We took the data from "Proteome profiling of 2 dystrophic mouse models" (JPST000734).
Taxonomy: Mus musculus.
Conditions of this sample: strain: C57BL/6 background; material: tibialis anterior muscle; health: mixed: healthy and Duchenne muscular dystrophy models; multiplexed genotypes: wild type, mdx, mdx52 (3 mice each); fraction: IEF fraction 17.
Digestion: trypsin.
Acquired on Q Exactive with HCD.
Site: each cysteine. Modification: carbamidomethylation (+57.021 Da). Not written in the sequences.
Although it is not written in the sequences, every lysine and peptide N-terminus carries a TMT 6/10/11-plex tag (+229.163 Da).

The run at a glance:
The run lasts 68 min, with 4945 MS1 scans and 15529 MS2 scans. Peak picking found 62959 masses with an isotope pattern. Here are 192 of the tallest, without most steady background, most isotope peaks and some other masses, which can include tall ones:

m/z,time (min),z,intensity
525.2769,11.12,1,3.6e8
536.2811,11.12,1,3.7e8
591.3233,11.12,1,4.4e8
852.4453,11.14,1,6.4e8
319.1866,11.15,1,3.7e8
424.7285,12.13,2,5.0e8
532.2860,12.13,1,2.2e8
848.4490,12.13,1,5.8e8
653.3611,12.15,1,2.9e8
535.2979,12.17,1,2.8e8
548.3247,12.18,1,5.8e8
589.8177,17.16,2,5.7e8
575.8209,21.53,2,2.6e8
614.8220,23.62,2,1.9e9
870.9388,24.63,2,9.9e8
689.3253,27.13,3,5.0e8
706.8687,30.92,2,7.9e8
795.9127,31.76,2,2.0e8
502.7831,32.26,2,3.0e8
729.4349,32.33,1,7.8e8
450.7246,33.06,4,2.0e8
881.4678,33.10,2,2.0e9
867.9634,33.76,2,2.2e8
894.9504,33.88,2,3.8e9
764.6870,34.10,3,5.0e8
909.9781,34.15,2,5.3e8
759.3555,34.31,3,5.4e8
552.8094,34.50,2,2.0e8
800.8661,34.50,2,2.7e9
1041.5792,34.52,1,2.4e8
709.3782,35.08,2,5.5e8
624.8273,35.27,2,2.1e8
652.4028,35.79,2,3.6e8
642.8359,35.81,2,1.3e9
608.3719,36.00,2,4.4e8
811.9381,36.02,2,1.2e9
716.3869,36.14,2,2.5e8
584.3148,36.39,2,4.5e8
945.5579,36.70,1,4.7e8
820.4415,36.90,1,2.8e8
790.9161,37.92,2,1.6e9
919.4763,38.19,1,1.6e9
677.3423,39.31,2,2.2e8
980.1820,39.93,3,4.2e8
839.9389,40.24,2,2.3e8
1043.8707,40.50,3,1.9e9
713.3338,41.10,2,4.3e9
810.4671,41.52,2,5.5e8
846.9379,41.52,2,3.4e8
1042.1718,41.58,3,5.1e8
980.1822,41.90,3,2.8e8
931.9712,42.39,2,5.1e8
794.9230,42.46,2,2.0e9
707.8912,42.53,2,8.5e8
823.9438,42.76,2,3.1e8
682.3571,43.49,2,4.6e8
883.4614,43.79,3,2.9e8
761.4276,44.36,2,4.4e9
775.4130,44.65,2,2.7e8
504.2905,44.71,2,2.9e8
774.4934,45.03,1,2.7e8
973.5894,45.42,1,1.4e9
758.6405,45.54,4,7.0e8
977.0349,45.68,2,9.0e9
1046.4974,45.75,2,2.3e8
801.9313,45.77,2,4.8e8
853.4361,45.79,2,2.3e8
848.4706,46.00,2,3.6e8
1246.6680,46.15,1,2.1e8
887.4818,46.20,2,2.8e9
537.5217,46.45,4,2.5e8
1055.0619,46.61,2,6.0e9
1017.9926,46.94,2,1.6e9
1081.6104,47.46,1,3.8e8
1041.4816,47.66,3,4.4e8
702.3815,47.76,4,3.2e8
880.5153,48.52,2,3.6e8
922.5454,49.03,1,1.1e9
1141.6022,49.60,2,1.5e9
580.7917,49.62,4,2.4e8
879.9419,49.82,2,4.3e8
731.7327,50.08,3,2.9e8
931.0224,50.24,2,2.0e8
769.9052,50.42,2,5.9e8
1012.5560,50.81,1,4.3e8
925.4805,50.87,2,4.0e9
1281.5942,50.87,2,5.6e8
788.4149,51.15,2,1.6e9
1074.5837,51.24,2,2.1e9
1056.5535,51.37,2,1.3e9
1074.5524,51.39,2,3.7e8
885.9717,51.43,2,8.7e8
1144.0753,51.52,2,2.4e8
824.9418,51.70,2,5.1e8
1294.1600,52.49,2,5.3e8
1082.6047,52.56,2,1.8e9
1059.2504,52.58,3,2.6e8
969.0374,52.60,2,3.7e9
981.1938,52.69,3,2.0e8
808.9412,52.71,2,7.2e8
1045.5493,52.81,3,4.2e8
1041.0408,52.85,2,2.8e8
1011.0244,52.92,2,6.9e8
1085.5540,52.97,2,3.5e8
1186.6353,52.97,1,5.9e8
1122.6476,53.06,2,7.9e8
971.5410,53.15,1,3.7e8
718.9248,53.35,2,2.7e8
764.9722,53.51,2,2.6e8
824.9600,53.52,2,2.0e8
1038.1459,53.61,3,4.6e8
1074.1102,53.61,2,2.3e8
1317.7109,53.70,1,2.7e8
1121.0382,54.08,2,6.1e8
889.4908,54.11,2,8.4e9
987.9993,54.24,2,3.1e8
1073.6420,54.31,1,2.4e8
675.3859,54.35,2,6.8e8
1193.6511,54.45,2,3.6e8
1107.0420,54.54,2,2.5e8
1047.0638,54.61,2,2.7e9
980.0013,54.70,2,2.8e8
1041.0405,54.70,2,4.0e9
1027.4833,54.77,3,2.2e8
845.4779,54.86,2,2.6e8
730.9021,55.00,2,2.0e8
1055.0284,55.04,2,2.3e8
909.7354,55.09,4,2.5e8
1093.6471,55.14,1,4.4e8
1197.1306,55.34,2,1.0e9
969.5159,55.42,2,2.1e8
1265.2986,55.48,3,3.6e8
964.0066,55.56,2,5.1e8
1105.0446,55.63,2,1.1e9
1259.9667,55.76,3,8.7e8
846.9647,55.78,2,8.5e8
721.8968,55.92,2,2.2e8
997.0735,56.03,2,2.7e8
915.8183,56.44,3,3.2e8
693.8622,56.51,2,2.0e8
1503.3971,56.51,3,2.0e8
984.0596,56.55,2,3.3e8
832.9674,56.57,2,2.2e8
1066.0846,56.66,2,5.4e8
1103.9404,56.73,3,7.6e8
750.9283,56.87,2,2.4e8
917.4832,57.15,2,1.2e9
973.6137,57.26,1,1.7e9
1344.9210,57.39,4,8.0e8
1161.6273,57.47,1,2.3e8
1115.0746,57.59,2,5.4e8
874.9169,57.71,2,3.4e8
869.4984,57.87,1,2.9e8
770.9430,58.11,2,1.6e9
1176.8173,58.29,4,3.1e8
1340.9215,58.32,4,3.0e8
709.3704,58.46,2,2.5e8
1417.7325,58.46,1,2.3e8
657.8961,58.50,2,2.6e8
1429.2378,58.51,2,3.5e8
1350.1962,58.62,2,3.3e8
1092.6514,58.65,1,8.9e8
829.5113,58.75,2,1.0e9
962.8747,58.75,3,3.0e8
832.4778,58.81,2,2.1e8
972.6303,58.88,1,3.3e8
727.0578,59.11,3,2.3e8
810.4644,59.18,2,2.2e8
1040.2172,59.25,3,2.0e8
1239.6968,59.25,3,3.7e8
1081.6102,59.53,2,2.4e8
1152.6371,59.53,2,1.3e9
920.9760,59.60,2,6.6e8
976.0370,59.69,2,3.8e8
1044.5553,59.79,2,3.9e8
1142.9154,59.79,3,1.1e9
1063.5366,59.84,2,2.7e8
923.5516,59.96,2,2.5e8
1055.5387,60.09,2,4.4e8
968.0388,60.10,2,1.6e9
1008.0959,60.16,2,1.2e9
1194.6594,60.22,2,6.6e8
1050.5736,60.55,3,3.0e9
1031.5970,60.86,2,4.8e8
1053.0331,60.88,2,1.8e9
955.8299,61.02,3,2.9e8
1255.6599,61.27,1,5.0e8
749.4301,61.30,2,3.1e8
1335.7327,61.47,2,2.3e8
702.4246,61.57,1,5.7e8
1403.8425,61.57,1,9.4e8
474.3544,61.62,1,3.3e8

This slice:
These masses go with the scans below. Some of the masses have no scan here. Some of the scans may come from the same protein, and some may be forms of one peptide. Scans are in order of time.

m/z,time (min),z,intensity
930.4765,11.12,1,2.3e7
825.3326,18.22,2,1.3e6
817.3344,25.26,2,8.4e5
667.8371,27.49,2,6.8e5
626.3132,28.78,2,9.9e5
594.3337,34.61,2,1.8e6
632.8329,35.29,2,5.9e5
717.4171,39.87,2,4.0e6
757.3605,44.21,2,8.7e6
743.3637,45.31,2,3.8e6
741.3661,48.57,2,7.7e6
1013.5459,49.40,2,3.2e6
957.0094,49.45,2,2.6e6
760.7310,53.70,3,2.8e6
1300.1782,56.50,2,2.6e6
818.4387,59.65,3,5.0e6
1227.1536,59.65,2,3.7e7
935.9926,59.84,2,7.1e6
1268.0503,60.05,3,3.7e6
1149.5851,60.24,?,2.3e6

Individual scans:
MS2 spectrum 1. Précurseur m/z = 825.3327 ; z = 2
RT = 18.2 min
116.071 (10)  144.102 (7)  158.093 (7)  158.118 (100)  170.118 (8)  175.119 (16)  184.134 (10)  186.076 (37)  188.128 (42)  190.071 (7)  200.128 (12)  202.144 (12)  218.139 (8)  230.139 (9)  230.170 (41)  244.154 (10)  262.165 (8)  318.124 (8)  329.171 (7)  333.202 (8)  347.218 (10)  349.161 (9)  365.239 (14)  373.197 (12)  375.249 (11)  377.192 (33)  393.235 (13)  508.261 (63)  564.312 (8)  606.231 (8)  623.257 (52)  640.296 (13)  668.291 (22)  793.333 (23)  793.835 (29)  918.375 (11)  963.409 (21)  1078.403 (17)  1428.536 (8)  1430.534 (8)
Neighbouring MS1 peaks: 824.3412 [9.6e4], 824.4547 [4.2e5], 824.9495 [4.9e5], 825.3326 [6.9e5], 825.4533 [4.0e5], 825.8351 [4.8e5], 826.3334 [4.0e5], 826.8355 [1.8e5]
Call: YDCPM[Oxidation]DNSSCR
Confidence: confident
Ion assignments:
158.093 → y1-NH3
175.119 → y1
230.170 → cleaved tag
318.124 → y2-NH3
365.239 → a1
393.235 → b1
508.261 → b2
606.231 → y5-NH3
623.257 → y5
640.296 → a3
668.291 → b3
793.333 → parent-CH4SO++
793.835 → parent-CH4SO++ isotope
918.375 → y8-CH4SO
963.409 → b6-CH4SO
1078.403 → y9-CH4SO

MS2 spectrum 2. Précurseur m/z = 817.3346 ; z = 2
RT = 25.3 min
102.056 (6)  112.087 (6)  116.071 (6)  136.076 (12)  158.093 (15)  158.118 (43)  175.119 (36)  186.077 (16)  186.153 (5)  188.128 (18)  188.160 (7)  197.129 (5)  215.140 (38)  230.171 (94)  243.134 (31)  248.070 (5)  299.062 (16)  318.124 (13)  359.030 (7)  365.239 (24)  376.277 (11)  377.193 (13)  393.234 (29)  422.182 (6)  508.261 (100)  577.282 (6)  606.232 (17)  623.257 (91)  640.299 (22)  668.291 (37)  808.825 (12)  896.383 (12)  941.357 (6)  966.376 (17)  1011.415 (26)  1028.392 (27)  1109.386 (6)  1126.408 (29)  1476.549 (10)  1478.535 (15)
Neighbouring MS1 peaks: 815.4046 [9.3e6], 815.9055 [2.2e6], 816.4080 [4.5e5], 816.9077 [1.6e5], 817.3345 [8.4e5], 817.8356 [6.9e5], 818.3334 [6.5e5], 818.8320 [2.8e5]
Relative to scan 1, this peptide measures about 16.00 Da lighter. The peaks in common include scan 1's b1, b2, b3, y1 and y5.
Call: YDCPMDNSSCR
Confidence: confident
Ion assignments:
112.087 → R-NH3 immonium
136.076 → Y immonium
158.093 → y1-NH3
175.119 → y1
230.171 → cleaved tag
248.070 → internal SC
318.124 → y2-NH3
365.239 → a1
393.234 → b1
422.182 → y3
508.261 → b2
606.232 → y5-NH3
623.257 → y5
640.299 → a3
668.291 → b3
808.825 → parent-NH3++
896.383 → b5
966.376 → y8
1011.415 → b6
1109.386 → y9-NH3
1126.408 → y9

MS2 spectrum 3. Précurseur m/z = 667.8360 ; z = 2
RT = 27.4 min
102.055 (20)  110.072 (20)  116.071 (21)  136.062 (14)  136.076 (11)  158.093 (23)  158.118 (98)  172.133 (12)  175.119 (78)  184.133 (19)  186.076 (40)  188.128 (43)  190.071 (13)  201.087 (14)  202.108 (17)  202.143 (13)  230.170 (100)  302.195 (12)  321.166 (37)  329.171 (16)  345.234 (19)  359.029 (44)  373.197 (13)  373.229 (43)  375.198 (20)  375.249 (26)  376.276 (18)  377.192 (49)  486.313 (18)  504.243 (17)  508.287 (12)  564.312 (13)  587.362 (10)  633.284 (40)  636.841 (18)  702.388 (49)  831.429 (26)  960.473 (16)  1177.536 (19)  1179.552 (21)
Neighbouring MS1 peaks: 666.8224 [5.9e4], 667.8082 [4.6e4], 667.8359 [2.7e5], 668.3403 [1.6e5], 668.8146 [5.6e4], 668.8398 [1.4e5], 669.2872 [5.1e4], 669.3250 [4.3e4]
Call: E[Methyl]LTDEEAER
Confidence: probable
Ion assignments:
102.055 → E immonium
158.093 → y1-NH3
175.119 → y1
230.170 → cleaved tag
345.234 → a1
373.229 → b1
375.198 → y3
486.313 → b2
504.243 → y4
587.362 → b3
633.284 → y5
702.388 → b4
831.429 → b5
960.473 → b6

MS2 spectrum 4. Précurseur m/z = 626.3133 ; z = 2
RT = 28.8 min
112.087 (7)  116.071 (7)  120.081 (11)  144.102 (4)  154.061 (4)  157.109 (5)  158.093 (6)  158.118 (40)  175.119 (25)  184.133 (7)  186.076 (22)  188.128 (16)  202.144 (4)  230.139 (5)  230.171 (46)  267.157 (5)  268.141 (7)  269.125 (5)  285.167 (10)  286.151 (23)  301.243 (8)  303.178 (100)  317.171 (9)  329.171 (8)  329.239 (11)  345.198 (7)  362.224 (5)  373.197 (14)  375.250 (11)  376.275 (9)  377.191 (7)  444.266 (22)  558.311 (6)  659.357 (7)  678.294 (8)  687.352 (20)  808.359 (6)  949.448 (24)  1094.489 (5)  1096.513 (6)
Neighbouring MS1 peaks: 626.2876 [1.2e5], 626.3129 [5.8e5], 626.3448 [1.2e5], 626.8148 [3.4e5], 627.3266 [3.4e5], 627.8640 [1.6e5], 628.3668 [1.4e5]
Call: VDNEFDQR
Confidence: confident
Ion assignments:
112.087 → R-NH3 immonium
120.081 → F immonium
157.109 → y1-H2O
158.093 → y1-NH3
175.119 → y1
230.171 → cleaved tag
285.167 → y2-H2O
286.151 → y2-NH3
301.243 → a1
303.178 → y2
329.239 → b1
444.266 → b2
558.311 → b3
659.357 → a4
687.352 → b4
808.359 → y6
949.448 → b6

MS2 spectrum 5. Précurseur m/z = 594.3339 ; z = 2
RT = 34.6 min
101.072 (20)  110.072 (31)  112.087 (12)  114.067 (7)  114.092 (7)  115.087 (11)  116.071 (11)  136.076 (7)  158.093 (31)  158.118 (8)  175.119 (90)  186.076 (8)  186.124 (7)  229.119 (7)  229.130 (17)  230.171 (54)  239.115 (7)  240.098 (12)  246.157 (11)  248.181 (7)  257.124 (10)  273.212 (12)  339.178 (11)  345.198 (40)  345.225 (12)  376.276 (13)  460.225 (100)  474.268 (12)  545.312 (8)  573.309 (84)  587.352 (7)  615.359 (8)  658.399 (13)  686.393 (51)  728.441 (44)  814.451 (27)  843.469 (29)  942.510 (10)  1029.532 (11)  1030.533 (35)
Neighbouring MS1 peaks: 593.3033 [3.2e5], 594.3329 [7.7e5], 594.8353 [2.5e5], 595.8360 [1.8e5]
Call: DDLLQQAR
Confidence: confident
Ion assignments:
101.072 → Q immonium
112.087 → R-NH3 immonium
158.093 → y1-NH3
175.119 → y1
229.119 → internal DL
229.130 → y2-NH3
230.171 → cleaved tag
246.157 → y2
257.124 → internal QQ
345.198 → b1
460.225 → b2
545.312 → a3
573.309 → b3
615.359 → y5
658.399 → a4
686.393 → b4
728.441 → y6
814.451 → b5
843.469 → y7
942.510 → b6

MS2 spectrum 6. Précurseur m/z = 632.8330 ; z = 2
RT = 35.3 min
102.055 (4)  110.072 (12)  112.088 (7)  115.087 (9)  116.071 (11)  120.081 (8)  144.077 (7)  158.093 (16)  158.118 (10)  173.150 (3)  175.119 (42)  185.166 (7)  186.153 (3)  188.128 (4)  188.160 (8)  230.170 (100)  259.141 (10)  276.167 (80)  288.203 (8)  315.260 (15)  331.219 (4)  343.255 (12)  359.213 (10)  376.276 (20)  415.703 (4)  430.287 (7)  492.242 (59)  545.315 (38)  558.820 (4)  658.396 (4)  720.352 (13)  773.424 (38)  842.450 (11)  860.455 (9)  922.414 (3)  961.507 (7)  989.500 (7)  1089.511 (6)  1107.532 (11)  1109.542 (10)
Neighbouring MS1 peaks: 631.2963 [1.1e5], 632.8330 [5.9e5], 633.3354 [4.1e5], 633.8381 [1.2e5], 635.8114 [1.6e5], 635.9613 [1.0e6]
Call: LSDLDSETR
Confidence: confident
Ion assignments:
102.055 → E immonium
112.088 → R-NH3 immonium
158.093 → y1-NH3
175.119 → y1
230.170 → cleaved tag
259.141 → y2-NH3
276.167 → y2
315.260 → a1
343.255 → b1
430.287 → b2
492.242 → y4
545.315 → b3
658.396 → b4
720.352 → y6
773.424 → b5
842.450 → b6-H2O
860.455 → b6
922.414 → y8
961.507 → a7
989.500 → b7

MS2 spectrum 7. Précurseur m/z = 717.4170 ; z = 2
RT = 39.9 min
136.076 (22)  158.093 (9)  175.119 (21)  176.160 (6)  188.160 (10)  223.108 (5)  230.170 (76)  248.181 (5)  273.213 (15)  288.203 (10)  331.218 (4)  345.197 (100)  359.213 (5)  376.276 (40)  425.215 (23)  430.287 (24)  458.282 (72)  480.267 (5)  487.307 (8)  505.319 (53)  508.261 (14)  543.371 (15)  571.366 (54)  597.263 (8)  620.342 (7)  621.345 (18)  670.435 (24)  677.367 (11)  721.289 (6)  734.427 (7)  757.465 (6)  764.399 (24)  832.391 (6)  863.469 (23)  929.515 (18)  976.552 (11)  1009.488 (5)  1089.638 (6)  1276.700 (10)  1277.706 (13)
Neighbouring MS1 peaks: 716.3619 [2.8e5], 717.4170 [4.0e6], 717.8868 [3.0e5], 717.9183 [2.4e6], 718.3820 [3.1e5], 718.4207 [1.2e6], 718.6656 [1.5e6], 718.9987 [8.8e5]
Call: DLIVSGDEK
Confidence: confident
Ion assignments:
230.170 → cleaved tag
345.197 → b1
376.276 → y1
430.287 → a2
458.282 → b2
480.267 → y7-NH3++
487.307 → y2-H2O
505.319 → y2
543.371 → a3
571.366 → b3
620.342 → y3
670.435 → b4
677.367 → y4
757.465 → b5
764.399 → y5
863.469 → y6
929.515 → b7
976.552 → y7
1089.638 → y8

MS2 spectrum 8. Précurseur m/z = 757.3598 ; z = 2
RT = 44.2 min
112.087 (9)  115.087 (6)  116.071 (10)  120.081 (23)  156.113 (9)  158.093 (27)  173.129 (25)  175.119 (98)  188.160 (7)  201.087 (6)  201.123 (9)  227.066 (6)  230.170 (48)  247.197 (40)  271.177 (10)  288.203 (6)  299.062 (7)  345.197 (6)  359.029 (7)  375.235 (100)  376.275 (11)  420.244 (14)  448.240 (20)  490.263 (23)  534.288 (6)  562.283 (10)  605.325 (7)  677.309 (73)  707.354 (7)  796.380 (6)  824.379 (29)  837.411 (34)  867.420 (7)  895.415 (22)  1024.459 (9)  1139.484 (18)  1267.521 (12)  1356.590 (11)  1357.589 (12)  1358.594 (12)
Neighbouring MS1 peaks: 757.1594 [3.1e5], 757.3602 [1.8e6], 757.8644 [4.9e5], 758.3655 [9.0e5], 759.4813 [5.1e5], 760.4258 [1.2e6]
Call: W[Dioxidation]NDFAEDSLR
Confidence: probable
Ion assignments:
112.087 → R-NH3 immonium
120.081 → F immonium
158.093 → y1-NH3
173.129 → internal SL-CO
175.119 → y1
201.087 → internal AE
201.123 → internal SL
230.170 → cleaved tag
271.177 → y2-NH3
288.203 → y2
375.235 → y3
420.244 → a1
448.240 → b1
490.263 → y4
534.288 → a2
562.283 → b2
677.309 → b3
796.380 → a4
824.379 → b4
837.411 → y7
867.420 → a5
895.415 → b5
1024.459 → b6
1139.484 → b7

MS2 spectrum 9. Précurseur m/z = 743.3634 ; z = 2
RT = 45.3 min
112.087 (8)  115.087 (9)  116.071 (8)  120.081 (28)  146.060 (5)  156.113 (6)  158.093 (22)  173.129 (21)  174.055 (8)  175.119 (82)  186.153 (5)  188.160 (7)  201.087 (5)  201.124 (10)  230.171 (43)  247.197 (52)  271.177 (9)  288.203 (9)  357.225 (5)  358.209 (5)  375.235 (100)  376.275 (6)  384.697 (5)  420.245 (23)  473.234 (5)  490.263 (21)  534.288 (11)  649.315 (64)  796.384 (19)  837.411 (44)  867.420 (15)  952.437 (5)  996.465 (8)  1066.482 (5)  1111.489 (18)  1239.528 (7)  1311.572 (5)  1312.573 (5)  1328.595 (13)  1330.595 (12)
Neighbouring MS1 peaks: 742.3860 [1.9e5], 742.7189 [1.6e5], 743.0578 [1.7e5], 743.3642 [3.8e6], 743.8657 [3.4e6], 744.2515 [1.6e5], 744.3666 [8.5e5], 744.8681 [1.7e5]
Against scan 8, the neutral mass is about 27.99 Da lighter. Recurring here: that scan's y1, y2, y3, y4 and y7. Moved by the same mass: scan 8's b1 to 420.245, b2 to 534.288, b3 to 649.315, b4 to 796.384, b5 to 867.420.
Call: W[Trp->Kynurenin]NDFAEDSLR
Confidence: probable
Ion assignments:
112.087 → R-NH3 immonium
120.081 → F immonium
158.093 → y1-NH3
173.129 → internal SL-CO
175.119 → y1
201.087 → internal AE
201.124 → internal SL
230.171 → cleaved tag
271.177 → y2-NH3
288.203 → y2
357.225 → y3-H2O
358.209 → y3-NH3
375.235 → y3
420.245 → b1
473.234 → y4-NH3
490.263 → y4
534.288 → b2
649.315 → b3
796.384 → b4
837.411 → y7
867.420 → b5
952.437 → y8
996.465 → b6
1066.482 → y9
1111.489 → b7

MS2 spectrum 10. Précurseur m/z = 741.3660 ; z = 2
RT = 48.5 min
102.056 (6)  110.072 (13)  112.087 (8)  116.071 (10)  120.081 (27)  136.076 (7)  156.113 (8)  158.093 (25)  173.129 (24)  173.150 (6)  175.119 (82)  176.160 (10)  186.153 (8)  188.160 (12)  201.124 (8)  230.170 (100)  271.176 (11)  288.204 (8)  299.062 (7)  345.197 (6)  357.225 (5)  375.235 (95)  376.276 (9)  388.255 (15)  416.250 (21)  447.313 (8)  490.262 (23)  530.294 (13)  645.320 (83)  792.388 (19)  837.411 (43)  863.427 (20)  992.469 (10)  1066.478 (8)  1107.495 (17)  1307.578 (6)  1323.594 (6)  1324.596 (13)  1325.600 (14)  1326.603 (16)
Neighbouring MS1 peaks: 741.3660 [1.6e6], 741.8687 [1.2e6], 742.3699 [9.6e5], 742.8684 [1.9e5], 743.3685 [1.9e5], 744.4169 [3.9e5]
Compared with scan 9, the neutral mass is about 3.99 Da lighter. Recurring here: that scan's y1, y2, y3, y4, y7 and y9. Shifted by that mass: that scan's b1 to 416.250, b2 to 530.294, b3 to 645.320, b4 to 792.388, b5 to 863.427.
Call: WNDFAEDSLR
Confidence: confident
Ion assignments:
102.056 → E immonium
112.087 → R-NH3 immonium
120.081 → F immonium
158.093 → y1-NH3
173.129 → internal SL-CO
175.119 → y1
201.124 → internal SL
230.170 → cleaved tag
271.176 → y2-NH3
288.204 → y2
357.225 → y3-H2O
375.235 → y3
388.255 → a1
416.250 → b1
490.262 → y4
530.294 → b2
645.320 → b3
792.388 → b4
837.411 → y7
863.427 → b5
992.469 → b6
1066.478 → y9
1107.495 → b7

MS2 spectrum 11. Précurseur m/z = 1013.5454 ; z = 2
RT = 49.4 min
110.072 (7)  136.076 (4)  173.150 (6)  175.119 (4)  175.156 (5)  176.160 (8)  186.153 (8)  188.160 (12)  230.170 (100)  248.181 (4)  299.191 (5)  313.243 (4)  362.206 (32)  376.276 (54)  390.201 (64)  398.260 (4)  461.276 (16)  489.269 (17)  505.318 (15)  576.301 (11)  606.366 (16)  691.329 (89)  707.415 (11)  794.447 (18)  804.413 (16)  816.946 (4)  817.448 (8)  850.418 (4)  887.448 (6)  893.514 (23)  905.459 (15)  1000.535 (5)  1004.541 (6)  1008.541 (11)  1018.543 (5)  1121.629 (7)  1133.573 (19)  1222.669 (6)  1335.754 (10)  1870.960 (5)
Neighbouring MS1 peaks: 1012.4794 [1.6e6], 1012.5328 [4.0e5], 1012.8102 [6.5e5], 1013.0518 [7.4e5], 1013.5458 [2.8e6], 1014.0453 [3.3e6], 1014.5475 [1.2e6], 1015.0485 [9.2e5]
Call: CVSDLTLDVSTTEK
Confidence: confident
Ion assignments:
230.170 → cleaved tag
362.206 → a1
376.276 → y1
390.201 → b1
461.276 → a2
489.269 → b2
505.318 → y2
576.301 → b3
606.366 → y3
691.329 → b4
707.415 → y4
794.447 → y5
804.413 → b5
887.448 → b6-H2O
893.514 → y6
905.459 → b6
1000.535 → b7-H2O
1004.541 → parent-H2O++
1008.541 → y7
1018.543 → b7
1121.629 → y8
1133.573 → b8
1222.669 → y9
1335.754 → y10

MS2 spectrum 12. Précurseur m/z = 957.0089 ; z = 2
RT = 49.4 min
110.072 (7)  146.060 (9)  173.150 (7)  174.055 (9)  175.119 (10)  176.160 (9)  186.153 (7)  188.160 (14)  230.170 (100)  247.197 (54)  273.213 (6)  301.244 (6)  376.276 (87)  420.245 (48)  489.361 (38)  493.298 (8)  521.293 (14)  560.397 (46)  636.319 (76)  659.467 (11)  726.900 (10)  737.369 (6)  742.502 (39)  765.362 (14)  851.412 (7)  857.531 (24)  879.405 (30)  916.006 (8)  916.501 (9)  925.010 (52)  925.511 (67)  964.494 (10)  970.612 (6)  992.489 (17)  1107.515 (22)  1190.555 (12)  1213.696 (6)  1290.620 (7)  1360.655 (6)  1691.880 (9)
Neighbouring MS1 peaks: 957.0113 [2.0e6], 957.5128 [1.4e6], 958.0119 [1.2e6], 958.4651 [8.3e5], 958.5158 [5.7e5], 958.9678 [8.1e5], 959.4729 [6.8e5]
Call: W[Trp->Kynurenin]TDENIDM[Oxidation]VALK
Confidence: probable
Ion assignments:
230.170 → cleaved tag
376.276 → y1
420.245 → b1
489.361 → y2
493.298 → a2
521.293 → b2
560.397 → y3
636.319 → b3
659.467 → y4
737.369 → a4
742.502 → y5-CH4SO
765.362 → b4
851.412 → a5
857.531 → y6-CH4SO
879.405 → b5
925.010 → parent-CH4SO++
925.511 → parent-CH4SO++ isotope
964.494 → a6
970.612 → y7-CH4SO
992.489 → b6
1107.515 → b7
1190.555 → b8-CH4SO
1213.696 → y9-CH4SO
1360.655 → b10-CH4SO

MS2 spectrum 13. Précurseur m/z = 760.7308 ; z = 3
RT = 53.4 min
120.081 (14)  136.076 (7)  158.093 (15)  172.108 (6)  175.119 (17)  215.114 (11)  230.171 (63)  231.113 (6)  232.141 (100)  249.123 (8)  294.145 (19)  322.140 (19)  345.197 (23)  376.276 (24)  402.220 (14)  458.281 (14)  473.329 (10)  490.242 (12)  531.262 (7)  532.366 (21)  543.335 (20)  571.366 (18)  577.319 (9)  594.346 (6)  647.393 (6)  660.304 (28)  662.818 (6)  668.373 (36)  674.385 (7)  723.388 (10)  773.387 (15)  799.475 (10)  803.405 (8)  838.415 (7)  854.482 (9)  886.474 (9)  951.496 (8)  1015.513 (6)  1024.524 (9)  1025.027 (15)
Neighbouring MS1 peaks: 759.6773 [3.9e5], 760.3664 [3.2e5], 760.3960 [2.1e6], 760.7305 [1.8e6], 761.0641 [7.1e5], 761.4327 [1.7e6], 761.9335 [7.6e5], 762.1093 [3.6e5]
Call: unidentified

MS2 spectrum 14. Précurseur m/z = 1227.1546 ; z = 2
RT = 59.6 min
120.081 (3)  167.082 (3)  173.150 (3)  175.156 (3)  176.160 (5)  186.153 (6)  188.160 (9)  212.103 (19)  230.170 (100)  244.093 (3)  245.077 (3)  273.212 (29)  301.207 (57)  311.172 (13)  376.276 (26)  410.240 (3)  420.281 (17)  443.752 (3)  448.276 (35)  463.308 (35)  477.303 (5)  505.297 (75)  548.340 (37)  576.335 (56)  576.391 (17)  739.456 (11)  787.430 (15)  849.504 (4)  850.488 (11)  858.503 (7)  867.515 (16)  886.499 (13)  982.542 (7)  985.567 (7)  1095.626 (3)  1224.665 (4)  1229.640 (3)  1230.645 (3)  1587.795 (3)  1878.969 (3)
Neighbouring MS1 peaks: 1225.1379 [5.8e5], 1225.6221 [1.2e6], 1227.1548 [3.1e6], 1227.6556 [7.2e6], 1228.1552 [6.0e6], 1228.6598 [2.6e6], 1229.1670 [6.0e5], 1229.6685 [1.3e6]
Call: AFGAPNVVEDEIDQYLSK
Confidence: confident
Ion assignments:
120.081 → F immonium
212.103 → internal PN
230.170 → cleaved tag
244.093 → internal DQ
245.077 → internal ED
273.212 → a1
301.207 → b1
311.172 → internal PNV
376.276 → y1
410.240 → internal PNVV
420.281 → a2
448.276 → b2
463.308 → y2
477.303 → a3
505.297 → b3
548.340 → a4
576.335 → b4
576.391 → y3
739.456 → y4
787.430 → b6
849.504 → y5-H2O
850.488 → y5-NH3
858.503 → a7
867.515 → y5
886.499 → b7
982.542 → y6
985.567 → b8
1095.626 → y7
1224.665 → y8
1229.640 → b10
1230.645 → b10 isotope

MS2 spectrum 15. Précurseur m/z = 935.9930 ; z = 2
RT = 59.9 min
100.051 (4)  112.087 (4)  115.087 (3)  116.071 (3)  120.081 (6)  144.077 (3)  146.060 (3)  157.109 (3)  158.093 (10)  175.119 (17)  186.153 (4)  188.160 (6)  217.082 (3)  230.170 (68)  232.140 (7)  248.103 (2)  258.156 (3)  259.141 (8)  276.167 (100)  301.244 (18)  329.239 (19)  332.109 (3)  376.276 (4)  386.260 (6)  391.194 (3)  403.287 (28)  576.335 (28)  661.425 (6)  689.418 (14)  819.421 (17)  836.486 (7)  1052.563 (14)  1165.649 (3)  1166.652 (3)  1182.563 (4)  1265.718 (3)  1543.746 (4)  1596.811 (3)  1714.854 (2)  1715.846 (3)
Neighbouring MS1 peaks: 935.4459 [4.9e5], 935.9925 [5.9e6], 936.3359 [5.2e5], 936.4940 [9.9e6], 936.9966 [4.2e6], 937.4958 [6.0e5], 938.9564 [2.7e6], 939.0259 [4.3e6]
Call: VGW[Trp->Kynurenin]IFTDLVSEDTR
Confidence: probable
Ion assignments:
112.087 → R-NH3 immonium
120.081 → F immonium
157.109 → y1-H2O
158.093 → y1-NH3
175.119 → y1
217.082 → internal TD
230.170 → cleaved tag
248.103 → internal GW[Trp->Kynurenin]
258.156 → y2-H2O
259.141 → y2-NH3
276.167 → y2
301.244 → a1
329.239 → b1
332.109 → internal SED
386.260 → b2
391.194 → y3
576.335 → b3
661.425 → a4
689.418 → b4
819.421 → y7
836.486 → b5
1052.563 → b7
1165.649 → b8
1166.652 → b8 isotope
1182.563 → y10

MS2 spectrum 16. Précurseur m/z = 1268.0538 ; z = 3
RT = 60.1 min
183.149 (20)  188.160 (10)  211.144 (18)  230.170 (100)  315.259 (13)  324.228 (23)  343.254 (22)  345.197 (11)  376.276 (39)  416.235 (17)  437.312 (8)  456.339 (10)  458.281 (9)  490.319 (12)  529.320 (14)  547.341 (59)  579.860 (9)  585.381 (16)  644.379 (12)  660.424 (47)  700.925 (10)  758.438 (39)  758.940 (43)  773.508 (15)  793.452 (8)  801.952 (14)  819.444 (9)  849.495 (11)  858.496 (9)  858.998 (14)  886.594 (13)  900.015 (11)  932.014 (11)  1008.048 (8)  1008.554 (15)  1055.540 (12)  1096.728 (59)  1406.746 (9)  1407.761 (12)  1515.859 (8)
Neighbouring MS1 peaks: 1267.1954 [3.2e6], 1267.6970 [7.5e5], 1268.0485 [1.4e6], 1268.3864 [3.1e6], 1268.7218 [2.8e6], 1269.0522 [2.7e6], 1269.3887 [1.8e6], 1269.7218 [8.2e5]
Call: LLESKEELDSLM[Oxidation]TDETIANVPILILGNK
Confidence: confident
Ion assignments:
183.149 → internal PI-CO
211.144 → internal PI
230.170 → cleaved tag
315.259 → a1
324.228 → internal PIL
343.254 → b1
376.276 → y1
437.312 → internal PILI
456.339 → b2
490.319 → y2
547.341 → y3
579.860 → b6++
585.381 → b3
644.379 → b7++
660.424 → y4
700.925 → b8++
758.438 → b9++
758.940 → b9++ isotope
773.508 → y5
801.952 → b10++
849.495 → b11-H2O++
858.496 → b11++
858.998 → b11++ isotope
886.594 → y6
932.014 → b12++
1096.728 → y8
1515.859 → b9

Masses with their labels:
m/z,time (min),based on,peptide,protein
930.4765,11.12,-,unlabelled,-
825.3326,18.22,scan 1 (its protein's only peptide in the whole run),YDCPM[Oxidation]DNSSCR,Pi4k2a (rests on one peptide)
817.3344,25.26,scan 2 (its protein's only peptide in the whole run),YDCPMDNSSCR,Pi4k2a (rests on one peptide)
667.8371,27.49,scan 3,E[Methyl]LTDEEAER,Nudc
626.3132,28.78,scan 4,VDNEFDQR,Dync1h1
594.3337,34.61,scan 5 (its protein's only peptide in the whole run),DDLLQQAR,Amfr (rests on one peptide)
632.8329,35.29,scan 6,LSDLDSETR,Nudc
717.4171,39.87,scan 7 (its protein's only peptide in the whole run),DLIVSGDEK,Gemin5 (rests on one peptide)
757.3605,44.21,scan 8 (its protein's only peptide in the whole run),W[Dioxidation]NDFAEDSLR,Opa1 (rests on one peptide)
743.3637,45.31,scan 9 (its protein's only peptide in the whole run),W[Trp->Kynurenin]NDFAEDSLR,Opa1 (rests on one peptide)
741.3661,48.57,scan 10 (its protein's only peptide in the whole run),WNDFAEDSLR,Opa1 (rests on one peptide)
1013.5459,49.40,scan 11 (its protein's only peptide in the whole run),CVSDLTLDVSTTEK,Itga1 (rests on one peptide)
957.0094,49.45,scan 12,W[Trp->Kynurenin]TDENIDM[Oxidation]VALK,Dync1h1
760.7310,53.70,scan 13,unlabelled,-
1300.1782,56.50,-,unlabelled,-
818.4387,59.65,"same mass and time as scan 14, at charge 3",AFGAPNVVEDEIDQYLSK,Nploc4
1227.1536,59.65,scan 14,AFGAPNVVEDEIDQYLSK,Nploc4
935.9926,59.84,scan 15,VGW[Trp->Kynurenin]IFTDLVSEDTR,Nploc4
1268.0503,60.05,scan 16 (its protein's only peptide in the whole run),LLESKEELDSLM[Oxidation]TDETIANVPILILGNK,Sar1b (rests on one peptide)
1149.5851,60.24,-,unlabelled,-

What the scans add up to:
- Scans 3 and 6: 2 peptides of Nuclear migration protein nudC (Nudc, O35685). These scans cover residues 106-114 and 277-285 of its 332 residues.
- Scans 4 and 12: 2 peptides of Cytoplasmic dynein 1 heavy chain 1 (Dync1h1, Q9JHU4). These scans cover residues 2843-2854 and 4254-4261 of its 4644 residues.
- Scans 14 and 15: 2 peptides of Nuclear protein localization protein 4 homolog (Nploc4, P60670). These scans cover residues 99-116 and 308-321 of its 608 residues.